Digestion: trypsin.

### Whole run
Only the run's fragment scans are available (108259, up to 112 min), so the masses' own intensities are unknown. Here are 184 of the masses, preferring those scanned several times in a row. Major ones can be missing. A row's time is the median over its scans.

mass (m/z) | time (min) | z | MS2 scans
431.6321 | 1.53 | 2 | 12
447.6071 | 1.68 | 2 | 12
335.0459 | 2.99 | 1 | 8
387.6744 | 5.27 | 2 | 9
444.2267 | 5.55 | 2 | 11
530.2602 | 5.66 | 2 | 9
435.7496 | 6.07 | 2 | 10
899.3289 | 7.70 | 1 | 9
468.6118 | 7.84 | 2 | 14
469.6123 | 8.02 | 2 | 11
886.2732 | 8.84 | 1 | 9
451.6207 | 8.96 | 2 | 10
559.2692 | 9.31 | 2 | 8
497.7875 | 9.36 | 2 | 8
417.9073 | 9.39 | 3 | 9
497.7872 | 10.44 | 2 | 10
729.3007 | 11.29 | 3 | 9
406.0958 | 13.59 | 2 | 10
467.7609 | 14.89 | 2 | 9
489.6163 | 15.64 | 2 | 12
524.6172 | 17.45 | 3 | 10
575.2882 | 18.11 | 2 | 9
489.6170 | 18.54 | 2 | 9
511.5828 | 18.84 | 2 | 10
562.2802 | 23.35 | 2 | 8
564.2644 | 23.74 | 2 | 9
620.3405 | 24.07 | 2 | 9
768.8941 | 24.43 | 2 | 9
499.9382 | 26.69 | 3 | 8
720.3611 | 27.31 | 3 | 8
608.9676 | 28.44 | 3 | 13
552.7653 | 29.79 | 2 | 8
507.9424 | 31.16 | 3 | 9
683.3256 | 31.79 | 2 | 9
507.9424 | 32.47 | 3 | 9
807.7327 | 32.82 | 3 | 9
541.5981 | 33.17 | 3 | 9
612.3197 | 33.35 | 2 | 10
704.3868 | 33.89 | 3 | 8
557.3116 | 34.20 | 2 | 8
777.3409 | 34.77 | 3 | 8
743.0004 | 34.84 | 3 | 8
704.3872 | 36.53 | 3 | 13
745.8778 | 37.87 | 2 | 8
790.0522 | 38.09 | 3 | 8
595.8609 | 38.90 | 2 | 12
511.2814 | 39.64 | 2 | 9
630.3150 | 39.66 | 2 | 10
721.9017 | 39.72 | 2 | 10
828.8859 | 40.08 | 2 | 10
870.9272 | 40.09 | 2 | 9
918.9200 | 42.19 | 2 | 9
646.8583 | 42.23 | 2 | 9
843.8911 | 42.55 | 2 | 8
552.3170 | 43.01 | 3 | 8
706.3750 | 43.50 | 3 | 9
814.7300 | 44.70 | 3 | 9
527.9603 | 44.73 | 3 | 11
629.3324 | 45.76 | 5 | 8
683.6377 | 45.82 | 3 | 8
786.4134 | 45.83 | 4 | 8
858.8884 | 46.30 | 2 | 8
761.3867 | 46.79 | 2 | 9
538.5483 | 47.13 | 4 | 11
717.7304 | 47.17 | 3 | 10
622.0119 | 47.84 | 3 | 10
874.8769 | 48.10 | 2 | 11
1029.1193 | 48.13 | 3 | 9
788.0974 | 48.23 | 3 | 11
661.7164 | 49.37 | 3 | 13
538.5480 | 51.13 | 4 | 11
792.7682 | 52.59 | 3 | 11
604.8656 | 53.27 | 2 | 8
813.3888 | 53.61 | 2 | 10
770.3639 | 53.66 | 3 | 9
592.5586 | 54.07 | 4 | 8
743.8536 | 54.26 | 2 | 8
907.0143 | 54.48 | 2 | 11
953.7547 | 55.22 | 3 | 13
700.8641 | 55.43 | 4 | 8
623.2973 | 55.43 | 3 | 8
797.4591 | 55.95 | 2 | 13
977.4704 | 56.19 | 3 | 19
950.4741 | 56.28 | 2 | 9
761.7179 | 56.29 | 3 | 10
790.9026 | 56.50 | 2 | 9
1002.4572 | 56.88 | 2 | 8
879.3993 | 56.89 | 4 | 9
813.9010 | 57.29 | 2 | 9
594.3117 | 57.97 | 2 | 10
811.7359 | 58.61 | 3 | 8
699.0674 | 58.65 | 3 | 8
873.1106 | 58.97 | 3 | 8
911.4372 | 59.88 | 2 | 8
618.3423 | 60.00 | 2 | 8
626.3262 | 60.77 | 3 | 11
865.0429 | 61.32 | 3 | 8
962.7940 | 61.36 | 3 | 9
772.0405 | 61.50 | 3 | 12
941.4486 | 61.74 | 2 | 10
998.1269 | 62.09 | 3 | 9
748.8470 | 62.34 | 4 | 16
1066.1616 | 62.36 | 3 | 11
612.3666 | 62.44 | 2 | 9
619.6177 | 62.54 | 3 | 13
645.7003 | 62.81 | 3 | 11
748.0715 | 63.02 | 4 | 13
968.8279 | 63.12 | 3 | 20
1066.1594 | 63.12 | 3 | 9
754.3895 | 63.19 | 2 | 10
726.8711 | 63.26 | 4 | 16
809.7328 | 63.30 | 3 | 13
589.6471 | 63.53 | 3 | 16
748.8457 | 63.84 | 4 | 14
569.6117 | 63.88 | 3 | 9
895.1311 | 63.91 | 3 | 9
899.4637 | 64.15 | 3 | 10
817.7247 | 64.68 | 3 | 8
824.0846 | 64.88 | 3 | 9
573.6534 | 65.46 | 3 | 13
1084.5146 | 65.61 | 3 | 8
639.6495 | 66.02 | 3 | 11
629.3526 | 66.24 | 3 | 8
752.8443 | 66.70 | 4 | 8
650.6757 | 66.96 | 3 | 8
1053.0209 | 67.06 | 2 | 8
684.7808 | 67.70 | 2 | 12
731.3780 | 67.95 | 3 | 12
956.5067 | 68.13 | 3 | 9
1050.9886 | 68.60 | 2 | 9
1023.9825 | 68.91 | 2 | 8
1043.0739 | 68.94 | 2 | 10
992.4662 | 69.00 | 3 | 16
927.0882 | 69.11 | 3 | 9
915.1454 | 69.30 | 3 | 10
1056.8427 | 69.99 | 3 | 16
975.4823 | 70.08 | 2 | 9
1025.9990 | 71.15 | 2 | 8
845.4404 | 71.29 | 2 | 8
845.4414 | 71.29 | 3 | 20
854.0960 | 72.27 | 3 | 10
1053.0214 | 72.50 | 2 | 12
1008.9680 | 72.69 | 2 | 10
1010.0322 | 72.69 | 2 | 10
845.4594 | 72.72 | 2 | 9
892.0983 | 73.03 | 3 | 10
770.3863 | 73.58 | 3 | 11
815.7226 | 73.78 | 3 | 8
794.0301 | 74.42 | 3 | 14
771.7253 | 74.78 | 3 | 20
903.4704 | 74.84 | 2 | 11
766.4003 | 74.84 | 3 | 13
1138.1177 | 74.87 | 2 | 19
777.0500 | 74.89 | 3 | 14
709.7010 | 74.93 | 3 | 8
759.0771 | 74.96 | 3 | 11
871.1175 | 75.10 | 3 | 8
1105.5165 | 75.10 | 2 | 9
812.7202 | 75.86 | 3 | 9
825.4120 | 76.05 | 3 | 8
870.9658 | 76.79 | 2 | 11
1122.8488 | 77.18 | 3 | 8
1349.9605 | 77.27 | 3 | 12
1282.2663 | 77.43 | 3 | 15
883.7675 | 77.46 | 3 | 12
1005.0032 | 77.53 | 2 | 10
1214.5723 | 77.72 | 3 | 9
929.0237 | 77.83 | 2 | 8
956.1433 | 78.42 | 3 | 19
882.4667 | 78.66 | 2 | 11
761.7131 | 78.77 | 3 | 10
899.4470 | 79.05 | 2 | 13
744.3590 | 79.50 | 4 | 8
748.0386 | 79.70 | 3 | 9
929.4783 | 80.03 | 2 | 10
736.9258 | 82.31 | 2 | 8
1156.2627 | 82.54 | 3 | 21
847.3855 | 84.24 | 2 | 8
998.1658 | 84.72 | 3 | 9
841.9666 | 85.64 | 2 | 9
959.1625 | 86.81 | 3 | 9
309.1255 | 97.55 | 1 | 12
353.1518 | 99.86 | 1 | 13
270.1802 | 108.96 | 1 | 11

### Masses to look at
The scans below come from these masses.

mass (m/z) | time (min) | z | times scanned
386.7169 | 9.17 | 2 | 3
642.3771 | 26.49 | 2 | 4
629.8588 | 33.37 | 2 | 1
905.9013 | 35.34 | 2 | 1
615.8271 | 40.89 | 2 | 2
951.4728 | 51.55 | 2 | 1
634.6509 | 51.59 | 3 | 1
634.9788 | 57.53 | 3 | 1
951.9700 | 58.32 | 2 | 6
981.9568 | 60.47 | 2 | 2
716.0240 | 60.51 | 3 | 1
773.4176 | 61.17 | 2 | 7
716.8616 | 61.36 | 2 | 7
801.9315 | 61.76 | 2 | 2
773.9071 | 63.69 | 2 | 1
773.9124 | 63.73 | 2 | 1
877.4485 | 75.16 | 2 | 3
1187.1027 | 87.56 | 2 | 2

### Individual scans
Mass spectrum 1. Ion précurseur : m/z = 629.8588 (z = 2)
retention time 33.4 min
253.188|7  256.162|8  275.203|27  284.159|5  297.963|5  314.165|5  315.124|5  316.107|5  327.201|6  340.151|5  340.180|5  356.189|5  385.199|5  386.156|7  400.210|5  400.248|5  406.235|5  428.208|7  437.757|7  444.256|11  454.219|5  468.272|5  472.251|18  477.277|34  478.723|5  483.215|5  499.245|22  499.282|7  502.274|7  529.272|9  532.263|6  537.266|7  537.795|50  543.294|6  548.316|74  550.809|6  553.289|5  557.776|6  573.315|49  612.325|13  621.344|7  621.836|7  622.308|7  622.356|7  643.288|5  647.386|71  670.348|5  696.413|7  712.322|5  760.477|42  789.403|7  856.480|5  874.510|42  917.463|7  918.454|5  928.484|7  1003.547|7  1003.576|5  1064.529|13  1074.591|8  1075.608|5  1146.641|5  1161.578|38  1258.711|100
Likeliest peptide: LAAENLVAAMKK
Certainty: 99%
Identified fragments: {"b(3)": 256.162, "y(2)": 275.203, "int. AEN": 315.124, "int. NLV": 327.201, "b(4)": 385.199, "y(3)": 406.235, "int. AENL": 428.208, "y(8)^2": 437.757, "y(4)": 477.277, "b(5)": 499.245, "y(9)^2": 502.274, "y(10)-17^2": 529.272, "y(10)^2": 537.795, "y(5)": 548.316, "y(11)^2": 573.315, "b(6)": 612.325, "prec-17^2": 621.344, "y(6)": 647.386, "y(7)": 760.477, "y(8)": 874.510, "y(9)": 1003.547, "y(10)": 1074.591}

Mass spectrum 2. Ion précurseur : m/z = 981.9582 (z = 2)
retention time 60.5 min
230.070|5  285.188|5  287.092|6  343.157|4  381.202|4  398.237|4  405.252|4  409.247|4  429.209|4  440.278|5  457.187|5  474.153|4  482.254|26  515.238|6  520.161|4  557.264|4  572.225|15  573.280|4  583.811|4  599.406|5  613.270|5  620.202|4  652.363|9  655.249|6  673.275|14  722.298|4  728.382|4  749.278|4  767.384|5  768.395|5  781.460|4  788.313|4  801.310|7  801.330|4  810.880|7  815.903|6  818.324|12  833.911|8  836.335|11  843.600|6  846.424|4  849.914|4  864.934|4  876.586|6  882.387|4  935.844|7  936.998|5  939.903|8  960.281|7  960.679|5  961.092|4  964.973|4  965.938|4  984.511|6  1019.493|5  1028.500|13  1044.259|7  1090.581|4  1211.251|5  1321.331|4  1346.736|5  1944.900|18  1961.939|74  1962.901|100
Likeliest peptide: NDLNDTYVNFDGITYAK
Certainty: 99%
Identified fragments: {"b(3)": 343.157, "y(4)": 482.254, "b(5)": 572.225, "y(6)": 652.363, "b(6)": 673.275, "y(7)": 767.384, "y(14)^2": 810.880, "b(7)-18": 818.324, "b(7)": 836.335, "y(9)": 1028.500, "prec": 1962.901}

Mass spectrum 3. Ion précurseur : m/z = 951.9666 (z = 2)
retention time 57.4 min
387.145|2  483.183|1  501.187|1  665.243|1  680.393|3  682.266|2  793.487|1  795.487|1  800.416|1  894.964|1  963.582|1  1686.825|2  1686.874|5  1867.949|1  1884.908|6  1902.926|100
Likeliest peptide: DTSTNYQ[Deamidated]EGLLELYKK
Certainty: 85%
Identified fragments: {"b(4)-18": 387.145, "b(5)-18": 501.187, "b(6)-17": 665.243, "y(5)": 680.393, "b(6)": 682.266, "y(6)": 793.487, "y(13)^2": 800.416, "y(8)": 963.582, "y(14)": 1686.874, "prec": 1902.926}

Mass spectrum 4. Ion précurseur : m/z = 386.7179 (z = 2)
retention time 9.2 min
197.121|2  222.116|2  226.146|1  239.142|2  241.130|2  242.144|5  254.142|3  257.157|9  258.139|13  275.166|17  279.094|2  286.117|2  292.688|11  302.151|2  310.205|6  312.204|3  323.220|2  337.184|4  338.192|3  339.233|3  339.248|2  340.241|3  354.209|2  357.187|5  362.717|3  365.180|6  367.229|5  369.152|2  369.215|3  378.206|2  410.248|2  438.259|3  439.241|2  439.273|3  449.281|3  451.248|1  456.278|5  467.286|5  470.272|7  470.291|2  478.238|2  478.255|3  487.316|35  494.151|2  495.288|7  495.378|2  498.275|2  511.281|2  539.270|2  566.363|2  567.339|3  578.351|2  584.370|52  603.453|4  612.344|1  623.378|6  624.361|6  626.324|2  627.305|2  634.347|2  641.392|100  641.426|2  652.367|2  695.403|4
Likeliest peptide: MGPVIQK
Certainty: 98%
Identified fragments: {"y(2)-18": 257.157, "y(2)-17": 258.139, "y(2)": 275.166, "b(3)": 286.117, "y(5)^2": 292.688, "int. GPVI": 367.229, "prec-17^2": 378.206, "y(4)-17": 470.291, "y(4)": 487.316, "y(5)-17": 567.339, "y(5)": 584.370, "y(6)-17": 624.361, "b(6)": 626.324, "y(6)": 641.392}

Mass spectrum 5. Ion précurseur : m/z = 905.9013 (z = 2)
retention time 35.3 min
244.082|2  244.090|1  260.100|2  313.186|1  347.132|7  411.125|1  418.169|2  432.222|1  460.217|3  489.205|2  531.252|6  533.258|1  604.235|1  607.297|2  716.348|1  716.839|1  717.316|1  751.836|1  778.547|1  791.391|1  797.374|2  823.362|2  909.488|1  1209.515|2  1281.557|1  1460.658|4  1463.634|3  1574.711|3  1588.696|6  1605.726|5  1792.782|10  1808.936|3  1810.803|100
Likeliest peptide: SMQIAADQYAKDHEGF
Certainty: 99%
Identified fragments: {"b(3)": 347.132, "a(4)": 432.222, "b(4)": 460.217, "y(4)": 489.205, "b(5)": 531.252, "y(5)": 604.235, "b(7)": 717.316, "b(15)^2": 823.362, "y(10)": 1209.515, "y(14)-18": 1574.711, "b(14)": 1588.696}

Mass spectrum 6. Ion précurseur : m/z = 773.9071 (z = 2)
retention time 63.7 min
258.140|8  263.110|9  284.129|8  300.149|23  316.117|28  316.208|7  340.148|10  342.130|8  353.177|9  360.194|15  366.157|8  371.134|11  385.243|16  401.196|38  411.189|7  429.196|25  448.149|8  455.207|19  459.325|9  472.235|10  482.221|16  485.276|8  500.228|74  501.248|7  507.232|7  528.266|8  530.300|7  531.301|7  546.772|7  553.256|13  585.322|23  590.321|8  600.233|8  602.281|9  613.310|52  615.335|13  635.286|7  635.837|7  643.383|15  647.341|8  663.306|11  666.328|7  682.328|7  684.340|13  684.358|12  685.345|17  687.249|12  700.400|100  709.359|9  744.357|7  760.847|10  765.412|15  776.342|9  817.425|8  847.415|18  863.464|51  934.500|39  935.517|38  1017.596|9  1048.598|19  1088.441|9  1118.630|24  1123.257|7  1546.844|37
Likeliest peptide: AQ[Deamidated]DLALAYGLGIGGAR
Certainty: 95%
Identified fragments: {"b(3)": 316.117, "y(4)": 360.194, "a(4)": 401.196, "b(4)-18": 411.189, "b(4)": 429.196, "a(5)": 472.235, "b(5)-18": 482.221, "b(5)": 500.228, "y(6)": 530.300, "a(6)": 585.322, "b(6)": 613.310, "y(7)": 643.383, "b(7)-18": 666.328, "b(7)": 684.358, "y(8)": 700.400, "prec-17^2": 765.412, "b(8)": 847.415, "y(9)": 863.464, "y(10)": 934.500, "y(12)": 1118.630}

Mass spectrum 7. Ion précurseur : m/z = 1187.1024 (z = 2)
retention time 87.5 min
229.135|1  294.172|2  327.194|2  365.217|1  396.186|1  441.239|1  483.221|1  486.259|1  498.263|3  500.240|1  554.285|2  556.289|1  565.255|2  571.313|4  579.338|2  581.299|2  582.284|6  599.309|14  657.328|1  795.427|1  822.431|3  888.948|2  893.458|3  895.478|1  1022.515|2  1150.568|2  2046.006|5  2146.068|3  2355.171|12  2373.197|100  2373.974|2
Likeliest peptide: NIVNGTPVEDALQEAQDTLAFK
Certainty: 90%
Identified fragments: {"b(3)": 327.194, "y(3)": 365.217, "b(4)": 441.239, "b(5)": 498.263, "a(6)": 571.313, "y(5)": 579.338, "b(6)-18": 581.299, "b(6)-17": 582.284, "b(6)": 599.309, "b(8)": 795.427, "y(7)": 822.431, "y(8)": 893.458, "y(9)": 1022.515, "y(10)": 1150.568, "y(20)": 2146.068}

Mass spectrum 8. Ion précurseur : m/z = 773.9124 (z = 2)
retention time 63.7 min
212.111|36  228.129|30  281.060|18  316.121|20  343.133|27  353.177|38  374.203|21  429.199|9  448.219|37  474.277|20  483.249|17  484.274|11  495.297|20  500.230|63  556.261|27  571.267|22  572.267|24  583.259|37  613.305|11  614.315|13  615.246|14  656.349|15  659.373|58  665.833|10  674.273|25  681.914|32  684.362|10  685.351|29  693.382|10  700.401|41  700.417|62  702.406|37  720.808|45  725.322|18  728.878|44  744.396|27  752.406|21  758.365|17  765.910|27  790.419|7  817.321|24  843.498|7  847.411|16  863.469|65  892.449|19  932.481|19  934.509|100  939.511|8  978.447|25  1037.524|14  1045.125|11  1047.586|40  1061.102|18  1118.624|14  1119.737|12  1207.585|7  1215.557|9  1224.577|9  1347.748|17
The same precursor as scan 6 and at about the same time. Recurring here: that scan's b(5), b(6), b(7), b(8), y(8), y(9), y(10) and y(12).
Likeliest peptide: AQ[Deamidated]DLALAYGLGIGGAR
Certainty: 80%
Identified fragments: {"b(4)": 429.199, "b(5)": 500.230, "b(6)": 613.305, "b(7)": 684.362, "y(8)": 700.417, "b(8)": 847.411, "y(9)": 863.469, "y(10)": 934.509, "y(11)": 1047.586, "y(12)": 1118.624}

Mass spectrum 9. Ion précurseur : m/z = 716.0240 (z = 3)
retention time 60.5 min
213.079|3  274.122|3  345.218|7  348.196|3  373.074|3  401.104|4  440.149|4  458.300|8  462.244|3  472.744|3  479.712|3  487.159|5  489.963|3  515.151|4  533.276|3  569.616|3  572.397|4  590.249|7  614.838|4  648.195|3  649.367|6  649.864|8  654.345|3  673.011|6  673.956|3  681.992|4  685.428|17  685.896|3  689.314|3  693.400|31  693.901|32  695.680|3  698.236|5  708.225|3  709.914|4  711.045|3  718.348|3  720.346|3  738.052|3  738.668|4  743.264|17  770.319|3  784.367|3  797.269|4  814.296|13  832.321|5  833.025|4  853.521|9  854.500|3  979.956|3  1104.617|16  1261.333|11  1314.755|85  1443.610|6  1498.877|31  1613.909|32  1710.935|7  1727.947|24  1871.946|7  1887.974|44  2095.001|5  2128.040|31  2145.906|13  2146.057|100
Likeliest peptide: EEC[Carbamidomethyl]NDLAPLHNPANLIGIR
Certainty: 75%
Other possibilities: EEC[Carbamidomethyl]NDLAPLHNPANIIGIR (prob. 25%)
The I/L forms fit the peaks equally well.
Identified fragments (first sequence): {"y(3)": 345.218, "b(3)-18": 401.104, "y(4)": 458.300, "int. PLHN": 462.244, "b(4)-18": 515.151, "b(10)^2": 590.249, "b(5)": 648.195, "y(12)-17^2": 649.367, "y(12)-17^2 13C": 649.864, "y(18)^3": 673.011, "y(6)": 685.428, "y(13)^2": 693.400, "y(13)^2 13C": 693.901, "b(6)-18": 743.264, "b(7)-18": 814.296, "b(7)": 832.321, "y(8)": 853.521, "y(10)": 1104.617, "y(12)": 1314.755, "b(13)-18": 1443.610, "y(14)": 1498.877, "y(15)": 1613.909, "y(16)-17": 1710.935, "y(16)": 1727.947, "y(17)": 1887.974, "prec": 2146.057}

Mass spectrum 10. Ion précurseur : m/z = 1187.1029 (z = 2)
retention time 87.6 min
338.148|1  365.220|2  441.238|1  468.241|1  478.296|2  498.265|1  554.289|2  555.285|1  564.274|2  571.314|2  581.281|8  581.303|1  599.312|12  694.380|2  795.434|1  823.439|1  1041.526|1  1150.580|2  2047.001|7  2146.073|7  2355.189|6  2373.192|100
Same precursor as scan 7 and at about the same time. Recurring here: that scan's b(4), b(5), b(6), b(8), y(3), y(10) and y(20).
Likeliest peptide: NIVNGTPVEDALQEAQDTLAFK
Certainty: 90%
Identified fragments: {"y(3)": 365.220, "b(4)": 441.238, "y(4)": 478.296, "b(5)": 498.265, "b(6)-18": 581.303, "b(6)": 599.312, "y(6)": 694.380, "b(8)": 795.434, "y(10)": 1150.580, "y(19)": 2047.001, "y(20)": 2146.073, "prec": 2373.192}

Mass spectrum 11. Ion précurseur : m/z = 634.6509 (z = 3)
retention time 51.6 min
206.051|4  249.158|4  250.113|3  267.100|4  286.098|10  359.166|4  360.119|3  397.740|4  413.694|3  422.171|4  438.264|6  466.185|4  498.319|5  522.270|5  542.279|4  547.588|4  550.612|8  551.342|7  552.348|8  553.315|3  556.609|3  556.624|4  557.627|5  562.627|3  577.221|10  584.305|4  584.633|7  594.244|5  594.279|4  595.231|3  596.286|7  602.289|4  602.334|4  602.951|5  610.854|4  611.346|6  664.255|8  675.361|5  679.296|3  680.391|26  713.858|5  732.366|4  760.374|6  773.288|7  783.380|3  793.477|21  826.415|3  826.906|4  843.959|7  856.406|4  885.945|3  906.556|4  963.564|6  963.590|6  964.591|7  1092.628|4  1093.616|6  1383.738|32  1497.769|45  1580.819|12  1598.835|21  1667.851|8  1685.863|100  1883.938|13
Relative to scan 3, this peptide measures about 0.99 Da lighter. Recurring here: scan 3's y(5), y(6) and y(8). Shifted by that mass: scan 3's y(14) to 1685.863.
Likeliest peptide: DTSTNYQEGLLELYKK
Certainty: 99%
Identified fragments: {"b(3)-18": 286.098, "y(3)": 438.264, "y(4)": 551.342, "y(14)^3": 562.627, "y(10)-17^2": 602.334, "y(10)^2": 610.854, "b(6)-18": 664.255, "y(5)": 680.391, "y(6)": 793.477, "y(7)": 906.556, "y(8)": 963.590, "y(8) 13C": 964.591, "y(9)": 1092.628, "y(11)": 1383.738, "y(12)": 1497.769, "y(13)-18": 1580.819, "y(13)": 1598.835, "y(14)-18": 1667.851, "y(14)": 1685.863}

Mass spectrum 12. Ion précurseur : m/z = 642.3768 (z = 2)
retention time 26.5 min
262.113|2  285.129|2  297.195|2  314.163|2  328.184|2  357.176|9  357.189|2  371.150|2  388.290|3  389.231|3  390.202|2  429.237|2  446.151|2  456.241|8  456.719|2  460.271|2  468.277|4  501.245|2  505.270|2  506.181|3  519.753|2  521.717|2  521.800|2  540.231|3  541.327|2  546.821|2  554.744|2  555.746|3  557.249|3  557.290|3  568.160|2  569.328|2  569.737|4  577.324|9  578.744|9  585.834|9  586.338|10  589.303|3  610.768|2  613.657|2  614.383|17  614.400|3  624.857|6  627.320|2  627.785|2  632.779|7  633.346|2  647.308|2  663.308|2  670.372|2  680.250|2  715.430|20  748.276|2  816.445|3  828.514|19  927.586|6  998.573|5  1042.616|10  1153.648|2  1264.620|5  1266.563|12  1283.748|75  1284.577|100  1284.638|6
Likeliest peptide: IQDVITPELKK
Certainty: 99%
Identified fragments: {"int. DVI": 328.184, "b(3)": 357.176, "y(3)": 388.290, "b(4)": 456.241, "int. PELK": 468.277, "y(9)^2": 521.800, "a(5)": 541.327, "b(5)": 569.328, "y(10)-17^2": 577.324, "y(10)^2": 585.834, "y(10)^2 13C": 586.338, "y(5)": 614.383, "b(6)": 670.372, "y(6)": 715.430, "y(7)": 828.514, "y(8)": 927.586, "y(9)": 1042.616, "y(10)-17": 1153.648, "prec": 1283.748}

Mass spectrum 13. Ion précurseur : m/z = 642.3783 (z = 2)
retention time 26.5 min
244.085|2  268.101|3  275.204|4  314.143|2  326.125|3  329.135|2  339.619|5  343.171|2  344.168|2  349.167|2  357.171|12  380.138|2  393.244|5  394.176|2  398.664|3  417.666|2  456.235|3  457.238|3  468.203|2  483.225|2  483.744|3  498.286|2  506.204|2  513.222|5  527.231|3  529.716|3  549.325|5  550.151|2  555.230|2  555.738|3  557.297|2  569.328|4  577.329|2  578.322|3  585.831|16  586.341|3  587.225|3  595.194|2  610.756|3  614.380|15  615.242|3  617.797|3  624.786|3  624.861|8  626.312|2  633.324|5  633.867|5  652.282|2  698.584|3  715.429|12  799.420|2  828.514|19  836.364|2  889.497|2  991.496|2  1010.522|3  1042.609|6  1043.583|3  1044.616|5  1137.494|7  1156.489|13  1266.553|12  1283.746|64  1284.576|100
Same precursor as scan 12 and at about the same time. The peaks in common include scan 12's b(3), b(4), b(5), y(5), y(6), y(7), y(9) and y(10)^2.
Likeliest peptide: IQDVITPELKK
Certainty: 99%
Identified fragments: {"y(2)": 275.204, "b(3)": 357.171, "b(4)": 456.235, "b(5)": 569.328, "y(10)-17^2": 577.329, "y(10)^2": 585.831, "y(5)": 614.380, "prec-17^2": 633.867, "y(6)": 715.429, "y(7)": 828.514, "y(9)": 1042.609, "prec": 1283.746}

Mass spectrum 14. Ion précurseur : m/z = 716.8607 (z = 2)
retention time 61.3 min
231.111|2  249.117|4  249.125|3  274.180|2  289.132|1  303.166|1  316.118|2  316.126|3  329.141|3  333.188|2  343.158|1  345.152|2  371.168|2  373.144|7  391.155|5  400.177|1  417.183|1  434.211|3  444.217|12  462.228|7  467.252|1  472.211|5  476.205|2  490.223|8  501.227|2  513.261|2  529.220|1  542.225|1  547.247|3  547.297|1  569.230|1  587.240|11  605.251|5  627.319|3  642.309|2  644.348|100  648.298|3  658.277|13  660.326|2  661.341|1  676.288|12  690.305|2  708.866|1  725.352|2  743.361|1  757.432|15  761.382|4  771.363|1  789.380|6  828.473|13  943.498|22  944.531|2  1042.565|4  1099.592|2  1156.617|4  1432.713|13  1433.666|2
Likeliest peptide: EFGGVDAIPLC[Carbamidomethyl]VR
Certainty: 99%
Identified fragments: {"a(2)": 249.125, "y(2)": 274.180, "b(3)-18": 316.126, "int. GGVD": 329.141, "int. GVDA": 343.158, "b(4)-18": 373.144, "b(4)": 391.155, "y(3)-17": 417.183, "y(3)": 434.211, "a(5)": 462.228, "b(5)-18": 472.211, "b(5)": 490.223, "y(4)": 547.297, "b(6)-18": 587.240, "b(6)": 605.251, "y(5)-17": 627.319, "y(5)": 644.348, "a(7)": 648.298, "b(7)-18": 658.277, "b(7)": 676.288, "y(6)": 757.432, "a(8)": 761.382, "b(8)-18": 771.363, "b(8)": 789.380, "y(7)": 828.473, "y(8)": 943.498, "y(9)": 1042.565, "y(10)": 1099.592, "y(11)": 1156.617, "prec": 1432.713}

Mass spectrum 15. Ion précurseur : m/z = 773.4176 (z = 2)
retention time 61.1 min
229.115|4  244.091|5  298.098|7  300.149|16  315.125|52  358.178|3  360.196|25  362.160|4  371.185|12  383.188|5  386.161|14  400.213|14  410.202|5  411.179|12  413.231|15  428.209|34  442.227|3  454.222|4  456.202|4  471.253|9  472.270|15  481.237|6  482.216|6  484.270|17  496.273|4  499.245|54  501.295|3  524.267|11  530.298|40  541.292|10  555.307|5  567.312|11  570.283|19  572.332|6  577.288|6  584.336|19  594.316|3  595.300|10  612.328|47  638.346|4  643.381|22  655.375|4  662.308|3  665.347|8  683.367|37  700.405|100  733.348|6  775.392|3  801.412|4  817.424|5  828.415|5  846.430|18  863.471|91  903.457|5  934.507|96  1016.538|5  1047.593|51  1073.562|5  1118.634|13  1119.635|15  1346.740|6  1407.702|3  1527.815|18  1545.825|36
Relative to scan 6, this peptide measures about 0.98 Da lighter. The peaks in common include scan 6's y(4), y(6), y(7), y(8), y(9), y(10) and y(12). Moved by the same mass: that scan's b(4) to 428.209, b(5) to 499.245, b(6) to 612.328, b(7) to 683.367, b(8) to 846.430.
Likeliest peptide: AQDLALAYGLGIGGAR
Certainty: 99%
Identified fragments: {"int. DL": 229.115, "int. QD": 244.091, "b(3)-17": 298.098, "b(3)": 315.125, "y(4)": 360.196, "a(4)": 400.213, "b(4)-18": 410.202, "b(4)-17": 411.179, "b(4)": 428.209, "a(5)": 471.253, "b(5)-18": 481.237, "b(5)-17": 482.216, "b(5)": 499.245, "y(6)": 530.298, "a(6)": 584.336, "b(6)-18": 594.316, "b(6)-17": 595.300, "b(6)": 612.328, "y(7)": 643.381, "a(7)": 655.375, "b(7)-18": 665.347, "b(7)": 683.367, "y(8)": 700.405, "b(8)-18": 828.415, "b(8)": 846.430, "y(9)": 863.471, "b(9)": 903.457, "y(10)": 934.507, "b(10)": 1016.538, "y(11)": 1047.593, "b(11)": 1073.562, "y(12)": 1118.634, "y(12) 13C": 1119.635, "y(14)": 1346.740, "prec": 1545.825}

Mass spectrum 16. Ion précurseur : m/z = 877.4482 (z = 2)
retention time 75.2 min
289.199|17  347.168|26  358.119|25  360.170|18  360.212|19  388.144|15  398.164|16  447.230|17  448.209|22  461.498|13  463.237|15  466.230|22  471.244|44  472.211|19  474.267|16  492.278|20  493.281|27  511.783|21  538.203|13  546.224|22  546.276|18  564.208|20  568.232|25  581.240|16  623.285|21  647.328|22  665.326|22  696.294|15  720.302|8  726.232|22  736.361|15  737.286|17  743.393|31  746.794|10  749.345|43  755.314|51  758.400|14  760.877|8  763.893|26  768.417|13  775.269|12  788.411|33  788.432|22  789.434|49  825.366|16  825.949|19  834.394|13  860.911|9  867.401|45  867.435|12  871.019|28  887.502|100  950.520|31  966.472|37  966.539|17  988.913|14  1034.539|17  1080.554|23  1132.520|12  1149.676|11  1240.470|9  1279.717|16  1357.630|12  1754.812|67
Likeliest peptide: AFQEFMIVPAGAPTFK
Certainty: 65%
Identified fragments: {"b(3)": 347.168, "y(4)-18": 474.267, "y(4)": 492.278, "b(5)": 623.285, "b(6)-17": 737.286, "y(8)": 788.432, "b(7)": 867.401, "y(9)": 887.502, "b(8)": 966.472}

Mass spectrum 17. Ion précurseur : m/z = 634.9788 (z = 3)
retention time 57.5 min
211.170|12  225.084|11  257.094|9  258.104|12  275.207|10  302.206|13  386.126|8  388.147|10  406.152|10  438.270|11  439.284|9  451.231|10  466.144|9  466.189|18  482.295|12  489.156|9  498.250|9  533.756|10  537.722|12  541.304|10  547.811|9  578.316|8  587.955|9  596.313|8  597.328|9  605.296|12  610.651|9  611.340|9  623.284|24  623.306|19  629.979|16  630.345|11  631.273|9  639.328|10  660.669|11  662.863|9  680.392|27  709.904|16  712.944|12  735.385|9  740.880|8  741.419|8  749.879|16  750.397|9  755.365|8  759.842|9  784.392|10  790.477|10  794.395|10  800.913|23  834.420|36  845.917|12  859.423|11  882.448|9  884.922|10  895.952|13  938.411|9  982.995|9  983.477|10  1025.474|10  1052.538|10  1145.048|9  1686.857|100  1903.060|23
Against scan 11, this peptide measures about 0.98 Da heavier. Shared peaks include scan 11's y(3) and y(5). Moved by the same mass, divided by the ion's charge: that scan's y(10)^2 to 611.340, y(14) to 1686.857.
Likeliest peptide: DTSTNYQ[Deamidated]EGLLELYKK
Certainty: 75%
Other possibilities: DTSTN[Deamidated]YQEGLLELYKK (prob. 5%)
The peaks do not settle the modification site.
Identified fragments (first sequence): {"y(2)": 275.207, "y(3)": 438.270, "int. STNY": 466.189, "y(8)^2": 482.295, "y(10)^2": 611.340, "y(5)": 680.392, "y(12)-18^2": 740.880, "y(12)^2": 749.879, "y(14)": 1686.857}

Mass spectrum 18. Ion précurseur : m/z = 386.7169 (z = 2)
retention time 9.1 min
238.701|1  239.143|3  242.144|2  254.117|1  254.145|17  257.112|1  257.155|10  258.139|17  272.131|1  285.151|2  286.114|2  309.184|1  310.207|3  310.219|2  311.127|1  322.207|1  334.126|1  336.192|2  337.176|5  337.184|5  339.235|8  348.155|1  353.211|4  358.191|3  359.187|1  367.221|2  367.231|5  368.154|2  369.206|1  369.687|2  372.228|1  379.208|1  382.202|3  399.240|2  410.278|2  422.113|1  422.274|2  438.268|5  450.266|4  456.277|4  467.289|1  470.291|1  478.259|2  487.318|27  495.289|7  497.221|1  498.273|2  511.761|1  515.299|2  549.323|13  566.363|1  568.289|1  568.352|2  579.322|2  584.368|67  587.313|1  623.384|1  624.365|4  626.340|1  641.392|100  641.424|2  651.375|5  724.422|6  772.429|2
The same precursor as scan 4 and at about the same time. The peaks in common include scan 4's b(3), y(4), y(5) and y(6).
Likeliest peptide: MGPVIQK
Certainty: 98%
Identified fragments: {"y(2)-17": 258.139, "b(3)": 286.114, "int. PVI": 310.207, "int. GPVI": 367.231, "int. PVIQ": 438.268, "y(4)-17": 470.291, "y(4)": 487.318, "b(5)": 498.273, "y(5)": 584.368, "y(6)-17": 624.365, "b(6)": 626.340, "y(6)": 641.392, "prec": 772.429}

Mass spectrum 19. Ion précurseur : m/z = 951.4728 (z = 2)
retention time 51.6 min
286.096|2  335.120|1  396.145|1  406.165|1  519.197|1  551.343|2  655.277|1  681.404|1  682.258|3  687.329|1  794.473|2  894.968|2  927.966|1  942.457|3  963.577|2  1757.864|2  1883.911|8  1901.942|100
Likeliest peptide: DTSTNYQEGLLELYKK
Certainty: 60%
Identified fragments: {"b(5)": 519.197, "b(6)": 682.258, "prec-18^2": 942.457, "y(8)": 963.577, "prec": 1901.942}

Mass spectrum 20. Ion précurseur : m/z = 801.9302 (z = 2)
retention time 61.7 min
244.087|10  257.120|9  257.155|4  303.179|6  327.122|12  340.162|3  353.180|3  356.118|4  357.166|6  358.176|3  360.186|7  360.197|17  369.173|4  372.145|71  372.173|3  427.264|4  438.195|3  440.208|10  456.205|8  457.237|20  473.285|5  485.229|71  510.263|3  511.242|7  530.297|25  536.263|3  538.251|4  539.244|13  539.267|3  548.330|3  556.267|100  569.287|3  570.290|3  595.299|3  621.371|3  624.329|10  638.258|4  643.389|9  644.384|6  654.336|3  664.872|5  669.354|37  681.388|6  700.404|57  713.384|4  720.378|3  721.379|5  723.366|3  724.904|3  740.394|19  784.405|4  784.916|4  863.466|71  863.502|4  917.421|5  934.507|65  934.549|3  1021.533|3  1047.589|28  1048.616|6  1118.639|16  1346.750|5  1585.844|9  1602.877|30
Against scan 15, the neutral mass is about 57.03 Da heavier. Shared peaks include that scan's y(6), y(7), y(8), y(9), y(10), y(11), y(12) and y(14). Moved by the same mass: scan 15's b(3) to 372.145, b(4) to 485.229, b(5) to 556.267, b(6) to 669.354, b(7) to 740.394.
Likeliest peptide: [Carbamidomethyl]-AQDLALAYGLGIGGAR
Certainty: 75%
Identified fragments: {"b(2)": 257.120, "y(3)": 303.179, "y(4)": 360.197, "b(3)": 372.145, "a(4)": 457.237, "y(5)": 473.285, "b(4)": 485.229, "y(6)": 530.297, "b(5)-17": 539.244, "b(5)": 556.267, "y(7)": 643.389, "y(14)-18^2": 664.872, "b(6)": 669.354, "y(8)": 700.404, "b(7)-17": 723.366, "b(7)": 740.394, "y(9)": 863.466, "y(10)": 934.507, "y(11)": 1047.589, "y(12)": 1118.639, "y(14)": 1346.750}

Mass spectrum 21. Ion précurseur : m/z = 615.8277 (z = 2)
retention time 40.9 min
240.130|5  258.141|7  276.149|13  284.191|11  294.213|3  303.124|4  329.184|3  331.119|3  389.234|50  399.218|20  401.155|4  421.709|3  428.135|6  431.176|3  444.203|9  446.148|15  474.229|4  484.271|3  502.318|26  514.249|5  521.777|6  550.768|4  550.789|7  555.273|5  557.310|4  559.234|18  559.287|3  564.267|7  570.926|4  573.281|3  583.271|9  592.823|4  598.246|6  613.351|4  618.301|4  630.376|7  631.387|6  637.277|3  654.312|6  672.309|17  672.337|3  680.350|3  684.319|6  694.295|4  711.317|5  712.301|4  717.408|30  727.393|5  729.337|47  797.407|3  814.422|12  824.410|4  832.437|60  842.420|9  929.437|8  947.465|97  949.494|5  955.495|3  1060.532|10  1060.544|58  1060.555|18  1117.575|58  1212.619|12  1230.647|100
Likeliest peptide: LGLDDSQIIEK
Certainty: 99%
Identified fragments: {"y(2)-18": 258.141, "y(2)": 276.149, "b(3)": 284.191, "y(3)": 389.234, "b(4)": 399.218, "int. LDDS": 431.176, "int. DSQI": 444.203, "int. DDSQ": 446.148, "y(8)^2": 474.229, "int. QIIE": 484.271, "y(4)": 502.318, "b(5)": 514.249, "y(9)-18^2": 521.777, "y(10)-17^2": 550.768, "y(10)^2": 559.287, "b(6)-18": 583.271, "y(5)-17": 613.351, "y(5)": 630.376, "b(7)-18": 711.317, "b(7)-17": 712.301, "y(6)": 717.408, "b(7)": 729.337, "y(7)-18": 814.422, "b(8)-18": 824.410, "y(7)": 832.437, "b(8)": 842.420, "y(8)-18": 929.437, "y(8)": 947.465, "b(9)": 955.495, "y(9)": 1060.555, "y(10)": 1117.575, "prec": 1230.647}

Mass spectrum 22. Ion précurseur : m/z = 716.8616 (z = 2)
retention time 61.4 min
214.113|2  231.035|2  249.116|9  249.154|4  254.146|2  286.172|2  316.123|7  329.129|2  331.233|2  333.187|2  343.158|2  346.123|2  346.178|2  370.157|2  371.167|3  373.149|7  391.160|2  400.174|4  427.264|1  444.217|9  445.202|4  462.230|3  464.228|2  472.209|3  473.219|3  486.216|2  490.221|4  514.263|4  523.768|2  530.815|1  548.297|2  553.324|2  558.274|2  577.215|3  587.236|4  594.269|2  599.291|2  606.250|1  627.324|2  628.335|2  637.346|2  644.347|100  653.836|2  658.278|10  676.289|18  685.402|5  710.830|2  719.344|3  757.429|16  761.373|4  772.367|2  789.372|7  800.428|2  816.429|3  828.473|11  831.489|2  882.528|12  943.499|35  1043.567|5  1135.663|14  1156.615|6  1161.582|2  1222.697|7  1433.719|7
Same precursor as scan 14 and at about the same time. Recurring here: that scan's b(5), b(7), b(8), y(5), y(6), y(7), y(8) and y(11).
Likeliest peptide: EFGGVDAIPLC[Carbamidomethyl]VR
Certainty: 99%
Identified fragments: {"b(3)-18": 316.123, "int. GVDA": 343.158, "b(4)-18": 373.149, "b(4)": 391.160, "a(5)": 462.230, "b(5)-18": 472.209, "b(5)": 490.221, "b(6)-18": 587.236, "y(5)-17": 627.324, "y(5)": 644.347, "b(7)-18": 658.278, "b(7)": 676.289, "y(6)": 757.429, "a(8)": 761.373, "b(8)": 789.372, "y(7)": 828.473, "y(8)": 943.499, "y(11)": 1156.615}

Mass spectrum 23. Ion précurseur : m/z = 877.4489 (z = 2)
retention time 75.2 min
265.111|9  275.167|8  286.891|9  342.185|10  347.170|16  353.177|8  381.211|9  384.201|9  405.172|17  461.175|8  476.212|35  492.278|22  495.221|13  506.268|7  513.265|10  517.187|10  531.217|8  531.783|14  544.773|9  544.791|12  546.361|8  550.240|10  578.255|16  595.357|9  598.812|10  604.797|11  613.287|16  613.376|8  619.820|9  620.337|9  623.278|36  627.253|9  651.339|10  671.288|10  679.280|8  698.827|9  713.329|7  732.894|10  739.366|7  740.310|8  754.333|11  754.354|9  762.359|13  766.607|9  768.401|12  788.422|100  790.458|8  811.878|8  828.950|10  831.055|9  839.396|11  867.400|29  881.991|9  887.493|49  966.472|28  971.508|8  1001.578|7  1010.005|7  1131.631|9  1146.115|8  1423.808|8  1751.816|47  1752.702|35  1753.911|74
Likeliest peptide: AFQEFMIVPAGAPTFK
Certainty: 99%
Identified fragments: {"b(3)": 347.170, "int. FQE": 405.172, "b(4)": 476.212, "y(4)": 492.278, "y(6)": 620.337, "b(5)": 623.278, "y(14)^2": 768.401, "y(8)": 788.422, "b(7)": 867.400, "y(9)": 887.493, "b(8)": 966.472, "y(11)": 1131.631}

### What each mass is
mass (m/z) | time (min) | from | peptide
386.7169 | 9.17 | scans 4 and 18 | MGPVIQK
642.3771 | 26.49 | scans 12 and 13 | IQDVITPELKK
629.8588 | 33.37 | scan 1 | LAAENLVAAMKK
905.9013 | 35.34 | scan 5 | SMQIAADQYAKDHEGF
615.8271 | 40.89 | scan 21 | LGLDDSQIIEK
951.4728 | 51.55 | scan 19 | DTSTNYQEGLLELYKK (uncertain)
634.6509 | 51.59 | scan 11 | DTSTNYQEGLLELYKK
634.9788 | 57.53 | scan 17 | DTSTNYQ[Deamidated]EGLLELYKK (uncertain)
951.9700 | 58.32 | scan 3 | DTSTNYQ[Deamidated]EGLLELYKK
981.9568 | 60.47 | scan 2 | NDLNDTYVNFDGITYAK
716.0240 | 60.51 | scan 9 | EEC[Carbamidomethyl]NDLAPLHNPANLIGIR (I or L uncertain)
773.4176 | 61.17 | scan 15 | AQDLALAYGLGIGGAR
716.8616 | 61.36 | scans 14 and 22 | EFGGVDAIPLC[Carbamidomethyl]VR
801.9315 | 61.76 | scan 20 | [Carbamidomethyl]-AQDLALAYGLGIGGAR (uncertain)
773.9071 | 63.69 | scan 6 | AQ[Deamidated]DLALAYGLGIGGAR
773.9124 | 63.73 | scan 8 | AQ[Deamidated]DLALAYGLGIGGAR (uncertain)
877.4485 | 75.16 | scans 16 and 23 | AFQEFMIVPAGAPTFK
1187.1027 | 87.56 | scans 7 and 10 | NIVNGTPVEDALQEAQDTLAFK